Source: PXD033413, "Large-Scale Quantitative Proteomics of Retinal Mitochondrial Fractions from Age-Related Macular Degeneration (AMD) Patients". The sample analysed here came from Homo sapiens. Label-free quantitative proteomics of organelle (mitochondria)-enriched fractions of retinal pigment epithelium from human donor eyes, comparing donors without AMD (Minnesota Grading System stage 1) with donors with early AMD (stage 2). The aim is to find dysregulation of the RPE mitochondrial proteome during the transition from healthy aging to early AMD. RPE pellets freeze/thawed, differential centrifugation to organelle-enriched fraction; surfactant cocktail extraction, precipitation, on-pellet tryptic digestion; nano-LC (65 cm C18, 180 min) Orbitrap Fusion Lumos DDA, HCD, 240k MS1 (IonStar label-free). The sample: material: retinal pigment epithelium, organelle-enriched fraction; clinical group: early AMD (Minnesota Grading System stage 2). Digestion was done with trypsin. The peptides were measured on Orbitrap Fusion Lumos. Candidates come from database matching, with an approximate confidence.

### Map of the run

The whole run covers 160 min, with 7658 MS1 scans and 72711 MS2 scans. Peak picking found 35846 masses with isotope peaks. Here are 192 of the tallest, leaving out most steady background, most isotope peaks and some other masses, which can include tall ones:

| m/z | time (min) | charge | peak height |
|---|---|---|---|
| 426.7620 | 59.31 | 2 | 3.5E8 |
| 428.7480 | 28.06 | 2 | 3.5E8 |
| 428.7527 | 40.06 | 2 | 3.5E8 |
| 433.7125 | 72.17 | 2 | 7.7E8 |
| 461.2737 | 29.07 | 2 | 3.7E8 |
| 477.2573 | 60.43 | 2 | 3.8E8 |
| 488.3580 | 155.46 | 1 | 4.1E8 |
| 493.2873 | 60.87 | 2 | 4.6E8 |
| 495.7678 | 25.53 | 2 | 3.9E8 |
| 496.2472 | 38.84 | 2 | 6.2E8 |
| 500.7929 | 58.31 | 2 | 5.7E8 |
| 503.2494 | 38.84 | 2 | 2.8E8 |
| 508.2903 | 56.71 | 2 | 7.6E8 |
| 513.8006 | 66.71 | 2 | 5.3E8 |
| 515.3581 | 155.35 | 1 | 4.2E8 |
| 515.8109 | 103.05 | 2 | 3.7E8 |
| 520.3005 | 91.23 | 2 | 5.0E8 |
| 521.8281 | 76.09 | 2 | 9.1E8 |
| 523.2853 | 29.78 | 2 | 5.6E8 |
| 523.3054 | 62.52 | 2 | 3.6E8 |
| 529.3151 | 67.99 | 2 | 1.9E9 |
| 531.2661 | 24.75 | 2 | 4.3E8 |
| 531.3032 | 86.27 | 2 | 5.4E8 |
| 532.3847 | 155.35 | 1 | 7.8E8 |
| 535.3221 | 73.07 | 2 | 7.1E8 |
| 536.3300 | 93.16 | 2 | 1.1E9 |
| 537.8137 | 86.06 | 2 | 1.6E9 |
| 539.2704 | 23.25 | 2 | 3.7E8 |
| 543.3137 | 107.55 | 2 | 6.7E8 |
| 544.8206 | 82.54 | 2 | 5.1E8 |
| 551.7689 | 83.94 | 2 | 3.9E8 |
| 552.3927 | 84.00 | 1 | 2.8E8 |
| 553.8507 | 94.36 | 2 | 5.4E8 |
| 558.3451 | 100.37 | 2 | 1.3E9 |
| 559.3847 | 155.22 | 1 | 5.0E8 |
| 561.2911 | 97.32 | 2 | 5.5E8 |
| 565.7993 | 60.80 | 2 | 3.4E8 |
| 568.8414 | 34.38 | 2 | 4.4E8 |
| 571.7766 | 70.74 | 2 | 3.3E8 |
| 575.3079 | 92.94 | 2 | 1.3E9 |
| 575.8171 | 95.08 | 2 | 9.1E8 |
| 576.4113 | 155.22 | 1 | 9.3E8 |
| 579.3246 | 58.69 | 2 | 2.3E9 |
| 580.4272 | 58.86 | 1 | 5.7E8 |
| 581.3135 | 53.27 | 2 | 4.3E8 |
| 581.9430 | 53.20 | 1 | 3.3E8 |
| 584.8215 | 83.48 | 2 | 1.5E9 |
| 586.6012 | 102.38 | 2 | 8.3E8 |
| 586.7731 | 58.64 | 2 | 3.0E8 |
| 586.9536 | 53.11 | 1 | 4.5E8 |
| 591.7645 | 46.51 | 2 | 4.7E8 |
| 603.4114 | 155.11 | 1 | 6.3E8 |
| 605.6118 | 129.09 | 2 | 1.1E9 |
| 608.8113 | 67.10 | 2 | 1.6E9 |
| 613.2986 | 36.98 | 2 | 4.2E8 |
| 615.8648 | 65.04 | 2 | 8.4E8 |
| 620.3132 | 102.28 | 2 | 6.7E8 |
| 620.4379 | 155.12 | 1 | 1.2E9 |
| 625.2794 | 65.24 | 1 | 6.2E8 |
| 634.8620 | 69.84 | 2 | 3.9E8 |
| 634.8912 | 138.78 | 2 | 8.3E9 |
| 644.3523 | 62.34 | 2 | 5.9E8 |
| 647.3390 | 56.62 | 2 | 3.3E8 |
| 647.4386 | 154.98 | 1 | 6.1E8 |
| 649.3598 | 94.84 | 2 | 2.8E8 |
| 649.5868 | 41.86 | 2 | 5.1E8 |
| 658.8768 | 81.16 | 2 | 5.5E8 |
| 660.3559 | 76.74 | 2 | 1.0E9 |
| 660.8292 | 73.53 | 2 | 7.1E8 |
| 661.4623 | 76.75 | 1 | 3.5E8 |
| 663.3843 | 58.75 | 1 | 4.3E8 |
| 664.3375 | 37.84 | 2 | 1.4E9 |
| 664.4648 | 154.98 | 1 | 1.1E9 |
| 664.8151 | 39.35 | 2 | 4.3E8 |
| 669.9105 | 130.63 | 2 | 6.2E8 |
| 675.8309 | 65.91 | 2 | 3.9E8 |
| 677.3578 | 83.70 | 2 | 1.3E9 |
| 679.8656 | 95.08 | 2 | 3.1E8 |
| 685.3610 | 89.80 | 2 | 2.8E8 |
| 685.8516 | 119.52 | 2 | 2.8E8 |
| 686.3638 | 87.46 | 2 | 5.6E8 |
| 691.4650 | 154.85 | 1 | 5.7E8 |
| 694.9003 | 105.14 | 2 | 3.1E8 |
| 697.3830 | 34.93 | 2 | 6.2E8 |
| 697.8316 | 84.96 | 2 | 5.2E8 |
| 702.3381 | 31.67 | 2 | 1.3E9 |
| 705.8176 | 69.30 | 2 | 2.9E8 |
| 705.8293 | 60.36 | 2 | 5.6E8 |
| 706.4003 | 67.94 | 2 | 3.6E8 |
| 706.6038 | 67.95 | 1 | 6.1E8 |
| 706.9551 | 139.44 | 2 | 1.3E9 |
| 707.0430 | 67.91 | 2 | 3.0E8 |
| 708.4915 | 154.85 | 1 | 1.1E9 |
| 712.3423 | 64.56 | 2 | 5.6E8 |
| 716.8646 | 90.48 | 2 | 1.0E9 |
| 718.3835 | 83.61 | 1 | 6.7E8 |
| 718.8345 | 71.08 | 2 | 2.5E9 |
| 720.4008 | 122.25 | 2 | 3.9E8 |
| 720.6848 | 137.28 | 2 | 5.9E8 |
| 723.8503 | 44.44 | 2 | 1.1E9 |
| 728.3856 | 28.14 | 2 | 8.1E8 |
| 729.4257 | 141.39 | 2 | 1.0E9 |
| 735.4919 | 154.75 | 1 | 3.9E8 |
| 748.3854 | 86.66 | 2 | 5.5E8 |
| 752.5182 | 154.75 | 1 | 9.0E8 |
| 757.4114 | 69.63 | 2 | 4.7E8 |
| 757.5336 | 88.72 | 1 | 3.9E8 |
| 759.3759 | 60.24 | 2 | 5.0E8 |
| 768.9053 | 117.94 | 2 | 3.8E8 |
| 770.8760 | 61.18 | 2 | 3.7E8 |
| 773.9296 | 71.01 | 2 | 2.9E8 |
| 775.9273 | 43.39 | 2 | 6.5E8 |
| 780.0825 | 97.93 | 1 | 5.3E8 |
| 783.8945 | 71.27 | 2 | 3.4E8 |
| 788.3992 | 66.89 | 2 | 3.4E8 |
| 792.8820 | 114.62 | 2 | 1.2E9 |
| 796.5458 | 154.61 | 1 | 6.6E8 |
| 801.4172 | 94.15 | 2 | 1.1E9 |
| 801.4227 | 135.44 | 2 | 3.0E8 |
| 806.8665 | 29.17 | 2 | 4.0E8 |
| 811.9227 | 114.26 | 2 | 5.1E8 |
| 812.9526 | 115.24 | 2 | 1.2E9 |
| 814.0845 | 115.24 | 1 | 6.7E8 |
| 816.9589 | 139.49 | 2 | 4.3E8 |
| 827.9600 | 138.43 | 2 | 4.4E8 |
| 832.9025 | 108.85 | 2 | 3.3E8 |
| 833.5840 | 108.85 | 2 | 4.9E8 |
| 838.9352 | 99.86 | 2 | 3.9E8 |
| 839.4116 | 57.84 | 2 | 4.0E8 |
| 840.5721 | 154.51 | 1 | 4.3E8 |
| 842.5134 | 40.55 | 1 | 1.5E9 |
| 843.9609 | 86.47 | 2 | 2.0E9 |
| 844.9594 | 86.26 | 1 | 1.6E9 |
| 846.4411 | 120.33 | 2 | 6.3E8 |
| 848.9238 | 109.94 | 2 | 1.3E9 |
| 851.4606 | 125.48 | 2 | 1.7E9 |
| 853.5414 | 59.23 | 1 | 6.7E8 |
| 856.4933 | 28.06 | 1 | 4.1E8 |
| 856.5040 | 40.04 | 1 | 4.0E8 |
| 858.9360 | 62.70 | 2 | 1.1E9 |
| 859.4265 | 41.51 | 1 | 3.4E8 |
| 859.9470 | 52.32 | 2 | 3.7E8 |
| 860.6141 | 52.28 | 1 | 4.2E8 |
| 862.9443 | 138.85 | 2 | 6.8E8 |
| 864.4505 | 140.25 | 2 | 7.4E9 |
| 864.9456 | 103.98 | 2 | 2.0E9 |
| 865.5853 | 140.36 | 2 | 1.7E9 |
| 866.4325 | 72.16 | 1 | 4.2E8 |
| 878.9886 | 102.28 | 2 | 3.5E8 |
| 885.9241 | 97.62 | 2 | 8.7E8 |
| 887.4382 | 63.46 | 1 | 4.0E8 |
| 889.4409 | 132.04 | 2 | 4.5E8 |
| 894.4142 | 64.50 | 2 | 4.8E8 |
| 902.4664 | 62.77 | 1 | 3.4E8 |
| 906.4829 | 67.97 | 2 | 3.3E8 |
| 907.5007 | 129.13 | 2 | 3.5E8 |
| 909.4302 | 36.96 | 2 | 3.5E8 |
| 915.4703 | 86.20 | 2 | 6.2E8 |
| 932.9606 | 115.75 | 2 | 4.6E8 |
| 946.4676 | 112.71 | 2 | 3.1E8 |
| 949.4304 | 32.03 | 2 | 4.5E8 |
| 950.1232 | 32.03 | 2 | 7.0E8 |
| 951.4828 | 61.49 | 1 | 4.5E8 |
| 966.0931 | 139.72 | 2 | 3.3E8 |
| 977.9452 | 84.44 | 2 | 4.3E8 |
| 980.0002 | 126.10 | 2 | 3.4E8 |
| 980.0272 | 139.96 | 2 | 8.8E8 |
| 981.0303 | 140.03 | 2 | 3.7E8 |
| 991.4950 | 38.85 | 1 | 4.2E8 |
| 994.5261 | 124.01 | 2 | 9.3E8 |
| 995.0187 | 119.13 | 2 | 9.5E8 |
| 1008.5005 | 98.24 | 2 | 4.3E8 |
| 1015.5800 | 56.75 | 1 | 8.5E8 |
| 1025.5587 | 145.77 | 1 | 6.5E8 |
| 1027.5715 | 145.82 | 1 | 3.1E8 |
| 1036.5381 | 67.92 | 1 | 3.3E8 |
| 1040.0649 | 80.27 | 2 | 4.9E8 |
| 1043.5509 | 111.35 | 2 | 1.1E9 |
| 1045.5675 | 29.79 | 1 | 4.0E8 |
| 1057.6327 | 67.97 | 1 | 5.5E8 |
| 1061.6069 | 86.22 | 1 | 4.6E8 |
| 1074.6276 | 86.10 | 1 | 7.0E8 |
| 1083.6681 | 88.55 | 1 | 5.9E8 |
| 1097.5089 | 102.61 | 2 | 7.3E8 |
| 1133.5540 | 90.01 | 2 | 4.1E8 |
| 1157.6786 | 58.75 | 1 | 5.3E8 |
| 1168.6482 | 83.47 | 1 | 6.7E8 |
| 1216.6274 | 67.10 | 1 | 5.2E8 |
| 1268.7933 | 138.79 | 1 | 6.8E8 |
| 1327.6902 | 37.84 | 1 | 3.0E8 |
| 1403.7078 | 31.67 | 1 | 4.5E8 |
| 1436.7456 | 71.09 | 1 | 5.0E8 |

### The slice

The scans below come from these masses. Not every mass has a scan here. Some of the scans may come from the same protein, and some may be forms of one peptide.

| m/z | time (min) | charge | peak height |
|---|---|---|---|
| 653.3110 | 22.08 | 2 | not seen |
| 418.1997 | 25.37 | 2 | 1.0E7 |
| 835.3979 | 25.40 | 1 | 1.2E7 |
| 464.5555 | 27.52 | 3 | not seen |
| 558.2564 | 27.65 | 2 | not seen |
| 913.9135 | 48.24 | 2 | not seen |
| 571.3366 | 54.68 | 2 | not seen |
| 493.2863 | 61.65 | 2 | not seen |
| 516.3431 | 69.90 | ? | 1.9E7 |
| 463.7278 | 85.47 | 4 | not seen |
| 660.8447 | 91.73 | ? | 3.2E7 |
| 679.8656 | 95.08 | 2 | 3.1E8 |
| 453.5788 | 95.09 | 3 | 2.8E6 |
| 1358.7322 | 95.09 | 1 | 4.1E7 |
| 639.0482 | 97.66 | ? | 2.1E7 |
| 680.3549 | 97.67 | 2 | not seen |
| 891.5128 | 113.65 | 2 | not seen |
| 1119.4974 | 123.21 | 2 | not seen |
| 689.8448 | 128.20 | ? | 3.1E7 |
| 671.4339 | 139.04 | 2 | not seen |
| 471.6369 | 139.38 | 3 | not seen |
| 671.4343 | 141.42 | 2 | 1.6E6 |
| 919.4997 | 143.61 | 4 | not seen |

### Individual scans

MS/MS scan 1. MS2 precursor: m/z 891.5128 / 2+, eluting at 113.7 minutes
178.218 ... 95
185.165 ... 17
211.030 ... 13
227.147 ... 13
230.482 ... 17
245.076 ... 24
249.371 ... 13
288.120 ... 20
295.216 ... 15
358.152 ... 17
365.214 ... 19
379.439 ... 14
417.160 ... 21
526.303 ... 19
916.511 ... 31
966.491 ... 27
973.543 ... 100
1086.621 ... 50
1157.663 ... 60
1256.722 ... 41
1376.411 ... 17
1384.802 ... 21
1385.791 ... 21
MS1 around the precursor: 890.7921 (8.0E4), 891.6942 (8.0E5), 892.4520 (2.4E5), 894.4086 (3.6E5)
What each peak is: 916.511 y10; 973.543 y11; 1086.621 y12; 1157.663 y13; 1256.722 y14; 1384.802 y16; 526.303 b7
Shortlist: {"AALAAGAVALGTGLVGVGASR": 0.90}

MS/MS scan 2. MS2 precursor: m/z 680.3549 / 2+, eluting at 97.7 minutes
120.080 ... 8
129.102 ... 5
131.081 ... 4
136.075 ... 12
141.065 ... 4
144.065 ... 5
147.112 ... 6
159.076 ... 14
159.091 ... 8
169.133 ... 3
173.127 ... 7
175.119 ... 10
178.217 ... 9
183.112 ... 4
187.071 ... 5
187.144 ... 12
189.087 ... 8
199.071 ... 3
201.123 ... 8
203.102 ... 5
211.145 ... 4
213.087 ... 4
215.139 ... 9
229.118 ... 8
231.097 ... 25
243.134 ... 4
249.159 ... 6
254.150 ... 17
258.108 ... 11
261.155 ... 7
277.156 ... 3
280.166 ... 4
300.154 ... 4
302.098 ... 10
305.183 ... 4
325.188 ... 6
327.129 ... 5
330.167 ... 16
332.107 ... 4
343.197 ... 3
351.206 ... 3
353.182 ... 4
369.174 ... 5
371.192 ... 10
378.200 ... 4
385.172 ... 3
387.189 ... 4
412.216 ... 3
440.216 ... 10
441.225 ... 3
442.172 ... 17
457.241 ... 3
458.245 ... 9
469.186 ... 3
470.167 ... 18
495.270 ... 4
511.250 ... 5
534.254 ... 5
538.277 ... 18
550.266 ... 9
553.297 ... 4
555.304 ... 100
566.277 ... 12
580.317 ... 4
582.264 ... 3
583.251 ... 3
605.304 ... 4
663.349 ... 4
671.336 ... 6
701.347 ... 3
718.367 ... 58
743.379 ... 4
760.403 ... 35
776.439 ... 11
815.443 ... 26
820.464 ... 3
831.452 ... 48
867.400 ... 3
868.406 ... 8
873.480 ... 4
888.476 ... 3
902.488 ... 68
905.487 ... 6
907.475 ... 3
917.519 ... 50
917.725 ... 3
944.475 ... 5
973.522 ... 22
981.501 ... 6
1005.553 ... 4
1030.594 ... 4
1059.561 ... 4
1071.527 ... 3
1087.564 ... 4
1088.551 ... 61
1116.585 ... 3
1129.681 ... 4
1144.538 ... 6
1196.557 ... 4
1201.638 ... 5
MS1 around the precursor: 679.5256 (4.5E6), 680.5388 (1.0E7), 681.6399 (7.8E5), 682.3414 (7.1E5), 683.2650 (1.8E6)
What each peak is: 175.119 y1; 458.245 y3; 555.304 y4; 718.367 y5; 831.452 y6; 902.488 y7; 973.522 y8; 1088.551 y9; 1201.638 y10; 159.076 b2; 387.189 b4; 441.225 y3-NH3; 538.277 y4-NH3; 701.347 y5-NH3; 1071.527 y9-NH3; 141.065 b2-H2O; 254.150 b3-H2O; 369.174 b4-H2O; 440.216 b5-H2O; 511.250 b6-H2O; 981.501 b10-H2O; 131.081 a2; 173.127 int SL-CO; 183.112 int SL-H2O; 187.071 int N(+0.98)A; 201.123 int SL; 229.118 int LN(+0.98); 249.159 int LY-CO; 258.108 int N(+0.98)AA; 277.156 int LY; 300.154 int LN(+0.98)A; 371.192 int LN(+0.98)AA; 136.075 immonium Y; 159.091 immonium W
Shortlist: {"ASLN(+0.98)AALYPPWR": 0.99}

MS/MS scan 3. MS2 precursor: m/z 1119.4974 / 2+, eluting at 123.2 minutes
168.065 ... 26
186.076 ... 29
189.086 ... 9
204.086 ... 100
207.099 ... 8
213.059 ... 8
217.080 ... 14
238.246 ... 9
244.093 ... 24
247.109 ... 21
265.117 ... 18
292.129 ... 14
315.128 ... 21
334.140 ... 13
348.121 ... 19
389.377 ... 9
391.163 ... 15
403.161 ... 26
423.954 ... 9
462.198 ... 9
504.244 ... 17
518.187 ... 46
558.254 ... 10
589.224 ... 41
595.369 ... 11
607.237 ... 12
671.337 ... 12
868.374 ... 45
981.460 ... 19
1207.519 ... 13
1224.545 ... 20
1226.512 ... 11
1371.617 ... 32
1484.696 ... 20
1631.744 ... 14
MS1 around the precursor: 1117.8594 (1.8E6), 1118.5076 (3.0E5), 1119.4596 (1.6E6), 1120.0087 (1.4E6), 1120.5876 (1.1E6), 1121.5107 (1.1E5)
What each peak is: 207.099 y2; 868.374 y8; 981.460 y9; 1224.545 y11; 1371.617 y12; 1484.696 y13; 607.237 b5; 189.086 y2-H2O; 1207.519 y11-NH3; 403.161 b3-H2O; 518.187 b4-H2O; 589.224 b5-H2O; 265.117 a2; 217.080 int DT; 244.093 int QD; 292.129 int YQ; 315.128 int QDA; 334.140 int DAF; 348.121 int TMD; 391.163 int FNE; 462.198 int QDAF; 504.244 int LFNE
Shortlist: {"EYQDAFLFNELKGETMDTS": 0.90}

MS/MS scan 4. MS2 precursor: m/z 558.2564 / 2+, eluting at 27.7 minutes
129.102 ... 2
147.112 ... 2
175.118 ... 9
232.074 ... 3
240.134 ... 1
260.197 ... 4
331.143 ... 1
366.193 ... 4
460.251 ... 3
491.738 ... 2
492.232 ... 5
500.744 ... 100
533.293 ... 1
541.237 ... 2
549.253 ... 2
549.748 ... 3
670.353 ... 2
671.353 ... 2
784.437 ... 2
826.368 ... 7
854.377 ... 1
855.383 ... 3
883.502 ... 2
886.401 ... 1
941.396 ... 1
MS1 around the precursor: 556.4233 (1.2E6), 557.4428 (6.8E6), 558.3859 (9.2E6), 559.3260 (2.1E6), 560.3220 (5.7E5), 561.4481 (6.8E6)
What each peak is: 175.118 y1; 460.251 y4; 366.193 y6^2; 500.744 y9^2; 541.237 b5; 826.368 b8; 941.396 b9; 886.401 y8-NH3; 491.738 y9-H2O^2; 492.232 y9-NH3^2; 549.253 precursor-H2O^2; 549.748 precursor-NH3^2
Shortlist: {"DPGDRDVADR": 0.99}

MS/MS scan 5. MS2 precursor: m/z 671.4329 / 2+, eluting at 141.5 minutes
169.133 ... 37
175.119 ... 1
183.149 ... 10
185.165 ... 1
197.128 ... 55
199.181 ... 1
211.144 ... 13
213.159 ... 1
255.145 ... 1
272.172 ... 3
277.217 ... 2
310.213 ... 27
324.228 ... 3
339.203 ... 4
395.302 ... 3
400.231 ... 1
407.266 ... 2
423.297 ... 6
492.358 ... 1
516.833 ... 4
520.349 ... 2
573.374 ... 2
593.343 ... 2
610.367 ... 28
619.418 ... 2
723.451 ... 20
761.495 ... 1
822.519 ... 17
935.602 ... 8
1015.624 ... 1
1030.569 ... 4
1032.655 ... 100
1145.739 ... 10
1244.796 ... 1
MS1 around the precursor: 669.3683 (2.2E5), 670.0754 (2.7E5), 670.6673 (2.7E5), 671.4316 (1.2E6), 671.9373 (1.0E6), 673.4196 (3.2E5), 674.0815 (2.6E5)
What each peak is: 175.119 y1; 272.172 y2; 400.231 y3; 610.367 y5; 723.451 y6; 822.519 y7; 935.602 y8; 1032.655 y9; 516.833 y9^2; 1145.739 y10; 573.374 y10^2; 197.128 b2; 310.213 b3; 407.266 b4; 520.349 b5; 619.418 b6; 255.145 y2-NH3; 593.343 y5-NH3; 1015.624 y9-NH3; 169.133 a2; 492.358 a5; 183.149 int LP-CO; 185.165 int VL-CO; 211.144 int LP; 213.159 int VL; 324.228 int LPL; 339.203 int PLQ; 423.297 int VLPL
Shortlist: {"PVLPLVLPLQPR": 0.99}

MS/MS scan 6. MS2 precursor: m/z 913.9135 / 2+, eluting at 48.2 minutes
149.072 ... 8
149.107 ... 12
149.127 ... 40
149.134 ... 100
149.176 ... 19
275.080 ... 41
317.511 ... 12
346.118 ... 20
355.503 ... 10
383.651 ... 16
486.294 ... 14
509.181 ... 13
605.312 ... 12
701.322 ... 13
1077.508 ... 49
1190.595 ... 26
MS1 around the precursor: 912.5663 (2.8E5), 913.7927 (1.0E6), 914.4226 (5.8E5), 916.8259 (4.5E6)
What each peak is: 1077.508 y10; 1190.595 y11; 275.080 b3; 346.118 b4; 509.181 b5
Shortlist: {"C(+57.02)GGAYQIGTTANEDLEK": 0.90}

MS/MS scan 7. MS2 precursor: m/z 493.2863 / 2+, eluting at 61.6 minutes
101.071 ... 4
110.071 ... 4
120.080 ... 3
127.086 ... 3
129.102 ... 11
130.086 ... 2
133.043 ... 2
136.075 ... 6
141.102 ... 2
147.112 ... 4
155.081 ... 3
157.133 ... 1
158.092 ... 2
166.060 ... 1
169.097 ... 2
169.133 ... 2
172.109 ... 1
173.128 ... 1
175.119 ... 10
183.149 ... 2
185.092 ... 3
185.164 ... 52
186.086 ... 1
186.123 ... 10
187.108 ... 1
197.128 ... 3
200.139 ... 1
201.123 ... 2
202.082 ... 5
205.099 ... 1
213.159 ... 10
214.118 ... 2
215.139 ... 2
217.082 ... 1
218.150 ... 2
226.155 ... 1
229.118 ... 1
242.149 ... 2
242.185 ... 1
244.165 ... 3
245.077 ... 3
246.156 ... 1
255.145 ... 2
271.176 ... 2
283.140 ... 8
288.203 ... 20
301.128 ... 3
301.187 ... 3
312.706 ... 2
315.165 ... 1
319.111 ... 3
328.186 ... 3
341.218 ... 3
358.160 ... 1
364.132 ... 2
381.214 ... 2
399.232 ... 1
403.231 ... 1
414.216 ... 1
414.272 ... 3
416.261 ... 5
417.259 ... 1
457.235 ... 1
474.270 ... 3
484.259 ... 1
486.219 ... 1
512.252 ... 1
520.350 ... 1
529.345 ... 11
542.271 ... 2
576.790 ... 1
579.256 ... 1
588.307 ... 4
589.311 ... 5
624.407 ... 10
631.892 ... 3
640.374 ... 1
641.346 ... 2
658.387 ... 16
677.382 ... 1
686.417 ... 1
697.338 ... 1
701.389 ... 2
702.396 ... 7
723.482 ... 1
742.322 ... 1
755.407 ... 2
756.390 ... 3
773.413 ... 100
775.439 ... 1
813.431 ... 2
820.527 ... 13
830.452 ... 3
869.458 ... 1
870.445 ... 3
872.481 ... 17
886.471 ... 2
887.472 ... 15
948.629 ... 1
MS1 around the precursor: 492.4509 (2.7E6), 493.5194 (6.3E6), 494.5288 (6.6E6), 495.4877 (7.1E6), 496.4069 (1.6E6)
What each peak is: 175.119 y1; 288.203 y2; 416.261 y3; 529.345 y4; 658.387 y5; 773.413 y6; 872.481 y7; 213.159 b2; 328.186 b3; 158.092 y1-NH3; 271.176 y2-NH3; 399.232 y3-NH3; 640.374 y5-H2O; 755.407 y6-H2O; 756.390 y6-NH3; 185.164 a2; 217.082 int DE-CO; 242.149 int LQ; 245.077 int DE; 358.160 int DEL; 486.219 int DELQ; 101.071 immonium Q
Shortlist: {"LVDELQLR": 0.99}
Likely interfering peptide: NVSNLKPVPLIGPK [z=3] - 147.112 y1; 214.118 b2; 244.165 y2; 301.187 y3; 414.272 y4; 624.407 y6; 820.527 y8; 948.629 y9

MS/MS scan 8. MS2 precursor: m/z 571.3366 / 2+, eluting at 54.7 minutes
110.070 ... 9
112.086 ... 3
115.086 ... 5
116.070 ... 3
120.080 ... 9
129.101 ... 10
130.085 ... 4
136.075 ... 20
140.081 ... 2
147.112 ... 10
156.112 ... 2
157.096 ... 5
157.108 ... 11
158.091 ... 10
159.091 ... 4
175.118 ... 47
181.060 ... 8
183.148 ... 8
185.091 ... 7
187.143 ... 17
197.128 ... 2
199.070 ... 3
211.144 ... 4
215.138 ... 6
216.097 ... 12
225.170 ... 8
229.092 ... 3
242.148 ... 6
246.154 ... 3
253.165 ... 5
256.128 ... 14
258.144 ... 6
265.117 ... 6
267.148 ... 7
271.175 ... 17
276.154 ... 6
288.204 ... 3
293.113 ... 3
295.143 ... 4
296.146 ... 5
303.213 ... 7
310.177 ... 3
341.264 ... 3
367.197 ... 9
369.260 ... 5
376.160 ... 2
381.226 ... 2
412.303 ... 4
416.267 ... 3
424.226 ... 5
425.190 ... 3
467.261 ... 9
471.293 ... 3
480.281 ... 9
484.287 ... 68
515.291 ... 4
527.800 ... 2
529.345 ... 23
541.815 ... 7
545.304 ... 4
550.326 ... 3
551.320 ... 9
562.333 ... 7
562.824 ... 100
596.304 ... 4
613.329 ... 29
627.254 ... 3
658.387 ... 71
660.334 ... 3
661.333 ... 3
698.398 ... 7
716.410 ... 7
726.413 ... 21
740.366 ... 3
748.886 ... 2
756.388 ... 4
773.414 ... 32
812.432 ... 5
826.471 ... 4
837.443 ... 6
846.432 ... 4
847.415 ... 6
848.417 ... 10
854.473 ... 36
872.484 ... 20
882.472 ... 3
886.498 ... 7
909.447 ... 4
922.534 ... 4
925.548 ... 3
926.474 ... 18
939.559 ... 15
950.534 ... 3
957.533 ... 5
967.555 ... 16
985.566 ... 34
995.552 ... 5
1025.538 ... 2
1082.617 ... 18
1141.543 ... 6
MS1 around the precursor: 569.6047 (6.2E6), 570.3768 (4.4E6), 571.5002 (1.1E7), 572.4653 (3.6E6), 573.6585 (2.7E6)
Compared with scan 7, the neutral mass is about 156.10 Da heavier. The peaks in common include that scan's y1, y2, y4, y5, y6 and y7. Shifted by that mass: scan 7's b2 to 369.260 (b3 here), b3 to 484.287 (b4 here).
What each peak is: 175.118 y1; 288.204 y2; 529.345 y4; 658.387 y5; 773.414 y6; 872.484 y7; 985.566 y8; 369.260 b3; 484.287 b4; 613.329 b5; 726.413 b6; 854.473 b7; 967.555 b8; 157.108 y1-H2O; 158.091 y1-NH3; 271.175 y2-NH3; 756.388 y6-NH3; 253.165 b2-NH3; 467.261 b4-NH3; 596.304 b5-NH3; 837.443 b7-NH3; 950.534 b8-NH3; 341.264 a3; 826.471 a7; 939.559 a8; 562.333 precursor-H2O^2; 562.824 precursor-NH3^2; 242.148 int LQ; 112.086 immonium R-NH3
Shortlist: {"RLVDELQLR": 0.99}

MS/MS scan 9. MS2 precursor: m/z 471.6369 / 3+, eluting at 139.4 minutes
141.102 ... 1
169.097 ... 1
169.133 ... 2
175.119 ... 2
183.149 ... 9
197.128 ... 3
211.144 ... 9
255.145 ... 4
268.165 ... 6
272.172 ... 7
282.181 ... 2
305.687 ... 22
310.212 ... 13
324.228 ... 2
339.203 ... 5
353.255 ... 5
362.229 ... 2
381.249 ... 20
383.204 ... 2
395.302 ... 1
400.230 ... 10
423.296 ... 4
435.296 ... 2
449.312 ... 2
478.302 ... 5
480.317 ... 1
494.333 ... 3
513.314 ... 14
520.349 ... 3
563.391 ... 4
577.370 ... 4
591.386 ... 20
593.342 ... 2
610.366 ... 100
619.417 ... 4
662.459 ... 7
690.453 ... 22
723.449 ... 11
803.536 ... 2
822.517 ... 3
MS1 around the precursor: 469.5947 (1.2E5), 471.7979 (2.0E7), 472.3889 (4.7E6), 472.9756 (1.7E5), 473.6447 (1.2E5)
Compared with scan 5, this peptide measures about 71.04 Da heavier. Recurring here: that scan's y1, y2, y3, y5, y6 and y7. Shifted by that mass: scan 5's b2 to 268.165 (b3 here), b3 to 381.249 (b4 here), b4 to 478.302 (b5 here), b5 to 591.386 (b6 here), b6 to 690.453 (b7 here).
What each peak is: 175.119 y1; 272.172 y2; 400.230 y3; 513.314 y4; 610.366 y5; 305.687 y5^2; 723.449 y6; 362.229 y6^2; 822.517 y7; 169.097 b2; 268.165 b3; 381.249 b4; 478.302 b5; 591.386 b6; 690.453 b7; 803.536 b8; 255.145 y2-NH3; 383.204 y3-NH3; 593.342 y5-NH3; 141.102 a2; 353.255 a4; 563.391 a6; 662.459 a7; 169.133 int PV-CO; 183.149 int LP-CO; 197.128 int PV; 211.144 int LP; 310.212 int PVL; 324.228 int LPL; 339.203 int PLQ; 423.296 int VLPL; 520.349 int PVLPL; 619.417 int PVLPLV
Shortlist: {"APVLPLVLPLQPR": 0.99}

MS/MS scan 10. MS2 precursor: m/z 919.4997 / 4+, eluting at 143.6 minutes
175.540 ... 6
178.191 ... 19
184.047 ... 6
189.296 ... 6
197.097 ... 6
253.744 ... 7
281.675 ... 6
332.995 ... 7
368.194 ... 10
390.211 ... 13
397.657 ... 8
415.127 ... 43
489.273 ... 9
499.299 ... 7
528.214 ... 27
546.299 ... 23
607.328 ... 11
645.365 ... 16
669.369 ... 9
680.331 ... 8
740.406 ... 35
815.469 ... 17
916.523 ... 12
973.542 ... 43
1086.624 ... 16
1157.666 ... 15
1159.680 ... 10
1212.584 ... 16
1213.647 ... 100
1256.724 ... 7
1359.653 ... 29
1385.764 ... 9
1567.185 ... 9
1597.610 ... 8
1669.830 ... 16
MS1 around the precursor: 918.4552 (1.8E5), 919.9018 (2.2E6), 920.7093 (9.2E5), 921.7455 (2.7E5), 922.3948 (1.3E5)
Against scan 1, the neutral mass is about 1892.96 Da heavier. Shared peaks include that scan's y10, y11, y12, y13 and y14.
What each peak is: 390.211 y4; 489.273 y5; 546.299 y6; 645.365 y7; 815.469 y9; 916.523 y10; 973.542 y11; 1086.624 y12; 1157.666 y13; 1256.724 y14; 669.369 b6; 740.406 b7; 1212.584 b11; 1359.653 b12; 680.331 b12^2; 368.194 int PQAA
Shortlist: {"HLGTFLAPSC(+57.02)QFPVLPQAALAAGAVALGTGLVGVGASR": 0.90}

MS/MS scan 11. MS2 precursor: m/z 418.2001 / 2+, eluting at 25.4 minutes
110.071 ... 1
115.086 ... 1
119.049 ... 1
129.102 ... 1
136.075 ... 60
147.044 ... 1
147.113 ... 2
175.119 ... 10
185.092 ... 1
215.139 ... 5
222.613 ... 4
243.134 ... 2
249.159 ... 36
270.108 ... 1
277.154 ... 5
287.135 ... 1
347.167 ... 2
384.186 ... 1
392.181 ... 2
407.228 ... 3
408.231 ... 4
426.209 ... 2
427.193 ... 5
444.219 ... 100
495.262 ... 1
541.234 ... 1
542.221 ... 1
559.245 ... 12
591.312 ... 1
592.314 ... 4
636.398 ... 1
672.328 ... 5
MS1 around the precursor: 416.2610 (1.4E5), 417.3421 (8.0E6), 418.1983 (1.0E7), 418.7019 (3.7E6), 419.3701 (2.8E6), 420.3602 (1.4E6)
What each peak is: 175.119 y1; 347.167 y3; 444.219 y4; 222.613 y4^2; 559.245 y5; 672.328 y6; 277.154 b2; 392.181 b3; 426.209 y4-H2O; 427.193 y4-NH3; 541.234 y5-H2O; 542.221 y5-NH3; 249.159 a2; 270.108 int DPG; 136.075 immonium Y
Shortlist: {"YLDPGDR": 0.99}

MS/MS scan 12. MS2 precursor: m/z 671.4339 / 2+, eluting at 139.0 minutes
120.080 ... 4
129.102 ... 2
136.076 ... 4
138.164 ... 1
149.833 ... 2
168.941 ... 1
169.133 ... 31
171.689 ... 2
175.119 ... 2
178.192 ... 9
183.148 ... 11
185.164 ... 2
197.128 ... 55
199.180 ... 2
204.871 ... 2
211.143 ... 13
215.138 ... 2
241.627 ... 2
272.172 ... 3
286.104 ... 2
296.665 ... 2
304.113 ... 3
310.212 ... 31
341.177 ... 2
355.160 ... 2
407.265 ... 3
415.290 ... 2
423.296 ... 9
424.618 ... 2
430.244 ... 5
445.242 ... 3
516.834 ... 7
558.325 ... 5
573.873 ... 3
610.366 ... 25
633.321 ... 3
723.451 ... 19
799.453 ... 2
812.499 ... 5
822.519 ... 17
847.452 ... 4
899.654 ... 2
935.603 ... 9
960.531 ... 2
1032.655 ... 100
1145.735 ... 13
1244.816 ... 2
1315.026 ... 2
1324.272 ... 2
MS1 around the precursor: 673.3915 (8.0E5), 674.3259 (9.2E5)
The same precursor as scan 5, but 2 min earlier. Shared peaks include scan 5's y2, y5, y6, y7, y8, y9, y9^2 and y10.
What each peak is: 175.119 y1; 272.172 y2; 610.366 y5; 723.451 y6; 822.519 y7; 935.603 y8; 1032.655 y9; 516.834 y9^2; 1145.735 y10; 1244.816 y11; 197.128 b2; 310.212 b3; 407.265 b4; 169.133 a2; 183.148 int LP-CO; 211.143 int LP; 423.296 int VLPL
Shortlist: {"PVLPLVLPLQPR": 0.99}

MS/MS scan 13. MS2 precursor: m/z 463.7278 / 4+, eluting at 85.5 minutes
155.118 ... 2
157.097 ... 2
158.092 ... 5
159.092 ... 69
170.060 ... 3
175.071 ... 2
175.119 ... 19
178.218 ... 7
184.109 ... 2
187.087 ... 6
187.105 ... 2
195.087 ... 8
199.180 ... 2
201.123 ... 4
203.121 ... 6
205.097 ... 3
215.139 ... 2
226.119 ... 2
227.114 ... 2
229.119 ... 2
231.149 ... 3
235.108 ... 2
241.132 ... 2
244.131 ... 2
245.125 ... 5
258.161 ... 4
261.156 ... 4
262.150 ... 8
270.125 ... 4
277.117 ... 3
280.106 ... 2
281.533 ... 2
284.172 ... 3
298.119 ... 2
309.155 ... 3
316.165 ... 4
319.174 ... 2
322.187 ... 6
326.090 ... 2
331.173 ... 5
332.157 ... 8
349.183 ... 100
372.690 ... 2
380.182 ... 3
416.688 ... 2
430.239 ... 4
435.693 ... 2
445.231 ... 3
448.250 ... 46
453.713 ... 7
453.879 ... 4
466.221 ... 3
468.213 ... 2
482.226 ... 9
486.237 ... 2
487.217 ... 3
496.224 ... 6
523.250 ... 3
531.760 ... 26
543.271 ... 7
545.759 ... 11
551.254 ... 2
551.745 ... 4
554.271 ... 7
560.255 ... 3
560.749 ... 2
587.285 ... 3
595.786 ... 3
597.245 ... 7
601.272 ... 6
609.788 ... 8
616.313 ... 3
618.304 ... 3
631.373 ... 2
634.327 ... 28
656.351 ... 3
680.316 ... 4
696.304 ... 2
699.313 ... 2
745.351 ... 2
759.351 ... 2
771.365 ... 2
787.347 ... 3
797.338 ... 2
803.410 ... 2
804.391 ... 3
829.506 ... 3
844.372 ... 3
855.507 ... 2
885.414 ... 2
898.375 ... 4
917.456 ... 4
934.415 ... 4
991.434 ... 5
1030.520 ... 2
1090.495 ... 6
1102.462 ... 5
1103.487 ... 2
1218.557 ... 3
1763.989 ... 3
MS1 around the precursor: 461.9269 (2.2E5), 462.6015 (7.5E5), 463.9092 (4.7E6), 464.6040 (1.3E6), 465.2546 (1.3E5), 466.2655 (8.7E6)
What each peak is: 175.119 y1; 262.150 y2; 349.183 y3; 448.250 y4; 634.327 y5; 195.087 b2; 486.237 b4; 601.272 b5; 787.347 b6; 934.415 b7; 991.434 b8; 496.224 b8^2; 1090.495 b9; 545.759 b9^2; 1218.557 b10; 609.788 b10^2; 158.092 y1-NH3; 245.125 y2-NH3; 331.173 y3-H2O; 332.157 y3-NH3; 430.239 y4-H2O; 616.313 y5-H2O; 309.155 y5-NH3^2; 745.351 y6-NH3; 372.690 y6-H2O^2; 487.217 b8-H2O^2; 759.351 a6; 157.097 int GV; 175.071 int SS; 187.105 int VS; 205.097 int FG; 159.092 immonium W
Shortlist: {"HGYKDWFGVQWVSSR": 0.99}

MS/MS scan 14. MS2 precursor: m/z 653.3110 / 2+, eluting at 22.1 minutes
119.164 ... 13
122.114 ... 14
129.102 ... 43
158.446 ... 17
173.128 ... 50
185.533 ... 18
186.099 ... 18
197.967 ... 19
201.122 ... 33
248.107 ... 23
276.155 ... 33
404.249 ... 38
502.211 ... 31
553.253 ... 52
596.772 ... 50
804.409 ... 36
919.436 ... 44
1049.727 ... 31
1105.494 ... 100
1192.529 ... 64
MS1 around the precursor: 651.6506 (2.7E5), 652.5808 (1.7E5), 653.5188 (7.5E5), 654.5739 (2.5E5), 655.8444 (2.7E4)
What each peak is: 276.155 y2; 404.249 y3; 804.409 y7; 919.436 y8; 1105.494 y10; 553.253 y10^2; 1192.529 y11; 596.772 y11^2; 201.122 b2; 502.211 b5; 173.128 a2
Shortlist: {"LSGEN(+0.98)GDEVKKE": 0.99}

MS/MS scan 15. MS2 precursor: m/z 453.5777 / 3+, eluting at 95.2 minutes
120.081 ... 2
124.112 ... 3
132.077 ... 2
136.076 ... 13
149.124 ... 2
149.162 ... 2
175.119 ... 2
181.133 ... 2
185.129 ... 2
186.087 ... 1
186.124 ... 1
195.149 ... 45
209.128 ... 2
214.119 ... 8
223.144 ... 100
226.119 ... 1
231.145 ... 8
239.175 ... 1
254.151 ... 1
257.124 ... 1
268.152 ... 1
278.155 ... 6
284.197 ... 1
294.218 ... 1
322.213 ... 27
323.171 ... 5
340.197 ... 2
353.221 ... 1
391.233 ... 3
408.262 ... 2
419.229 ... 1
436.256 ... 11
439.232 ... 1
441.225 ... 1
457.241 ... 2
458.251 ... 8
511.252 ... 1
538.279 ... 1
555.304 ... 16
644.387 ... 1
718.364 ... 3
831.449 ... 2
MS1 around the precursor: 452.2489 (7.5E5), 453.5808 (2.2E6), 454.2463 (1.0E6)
Against scan 2, this peptide measures about 0.98 Da lighter. The peaks in common include that scan's y1, y3, y4, y5 and y6.
What each peak is: 175.119 y1; 458.251 y3; 555.304 y4; 278.155 y4^2; 718.364 y5; 831.449 y6; 457.241 b5; 441.225 y3-NH3; 538.279 y4-NH3; 254.151 b3-H2O; 439.232 b5-H2O; 511.252 b6-NH3; 136.076 immonium Y
Shortlist: {"ASLNAALYPPWR": 0.99}

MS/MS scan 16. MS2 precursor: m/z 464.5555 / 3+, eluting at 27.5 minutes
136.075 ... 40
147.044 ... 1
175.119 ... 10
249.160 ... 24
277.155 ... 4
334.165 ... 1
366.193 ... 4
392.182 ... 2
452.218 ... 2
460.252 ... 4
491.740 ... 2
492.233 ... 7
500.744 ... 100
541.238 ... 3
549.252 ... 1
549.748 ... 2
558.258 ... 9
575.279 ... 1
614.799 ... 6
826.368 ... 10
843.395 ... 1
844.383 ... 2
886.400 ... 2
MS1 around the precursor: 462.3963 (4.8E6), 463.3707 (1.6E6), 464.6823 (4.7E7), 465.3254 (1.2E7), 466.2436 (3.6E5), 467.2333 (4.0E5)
Compared with scan 4, the neutral mass is about 276.15 Da heavier. Recurring here: that scan's y1, y4, y6^2 and y9^2.
What each peak is: 175.119 y1; 460.252 y4; 575.279 y5; 366.193 y6^2; 452.218 y8^2; 500.744 y9^2; 334.165 y9^3; 558.258 y10^2; 614.799 y11^2; 277.155 b2; 392.182 b3; 886.400 y8-NH3; 491.740 y9-H2O^2; 492.233 y9-NH3^2; 549.252 y10-H2O^2; 549.748 y10-NH3^2; 249.160 a2; 541.238 int PGDRD; 136.075 immonium Y
Shortlist: {"YLDPGDRDVADR": 0.99}

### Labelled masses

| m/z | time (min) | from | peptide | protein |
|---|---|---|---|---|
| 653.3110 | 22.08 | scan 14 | LSGEN(+0.98)GDEVKKE | COA1 |
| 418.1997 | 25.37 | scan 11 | YLDPGDR | ROM1 |
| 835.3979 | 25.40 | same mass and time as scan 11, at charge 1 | YLDPGDR | ROM1 |
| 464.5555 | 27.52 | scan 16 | YLDPGDRDVADR | ROM1 |
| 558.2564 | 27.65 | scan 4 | DPGDRDVADR | ROM1 |
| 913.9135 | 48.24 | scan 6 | C(+57.02)GGAYQIGTTANEDLEK | NBAS |
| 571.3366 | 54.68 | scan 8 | RLVDELQLR | ROM1 |
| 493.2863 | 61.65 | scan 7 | LVDELQLR | ROM1 |
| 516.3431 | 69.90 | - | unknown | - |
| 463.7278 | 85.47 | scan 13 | HGYKDWFGVQWVSSR | ROM1 |
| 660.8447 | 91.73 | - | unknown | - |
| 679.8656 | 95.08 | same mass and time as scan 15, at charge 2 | ASLNAALYPPWR | ROM1 |
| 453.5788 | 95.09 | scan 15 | ASLNAALYPPWR | ROM1 |
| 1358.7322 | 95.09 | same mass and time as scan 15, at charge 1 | ASLNAALYPPWR | ROM1 |
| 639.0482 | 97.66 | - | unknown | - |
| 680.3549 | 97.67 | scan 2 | ASLN(+0.98)AALYPPWR | ROM1 |
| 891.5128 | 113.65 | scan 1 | AALAAGAVALGTGLVGVGASR | ROM1 |
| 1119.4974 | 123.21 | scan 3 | EYQDAFLFNELKGETMDTS | RUVBL2 |
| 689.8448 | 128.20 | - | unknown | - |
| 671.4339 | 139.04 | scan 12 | PVLPLVLPLQPR | ROM1 |
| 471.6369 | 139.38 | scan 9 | APVLPLVLPLQPR | ROM1 |
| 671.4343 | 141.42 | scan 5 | PVLPLVLPLQPR | ROM1 |
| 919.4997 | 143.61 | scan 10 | HLGTFLAPSC(+57.02)QFPVLPQAALAAGAVALGTGLVGVGASR | ROM1 |

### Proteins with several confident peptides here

- Scans 1, 2, 4, 5, 7, 8, 9, 10, 11, 12, 13, 15 and 16: 11 peptides of Rod outer segment membrane protein 1 (ROM1, Q03395). These scans cover residues 2-14, 48-97, 157-165 and 172-198 of its 351 residues.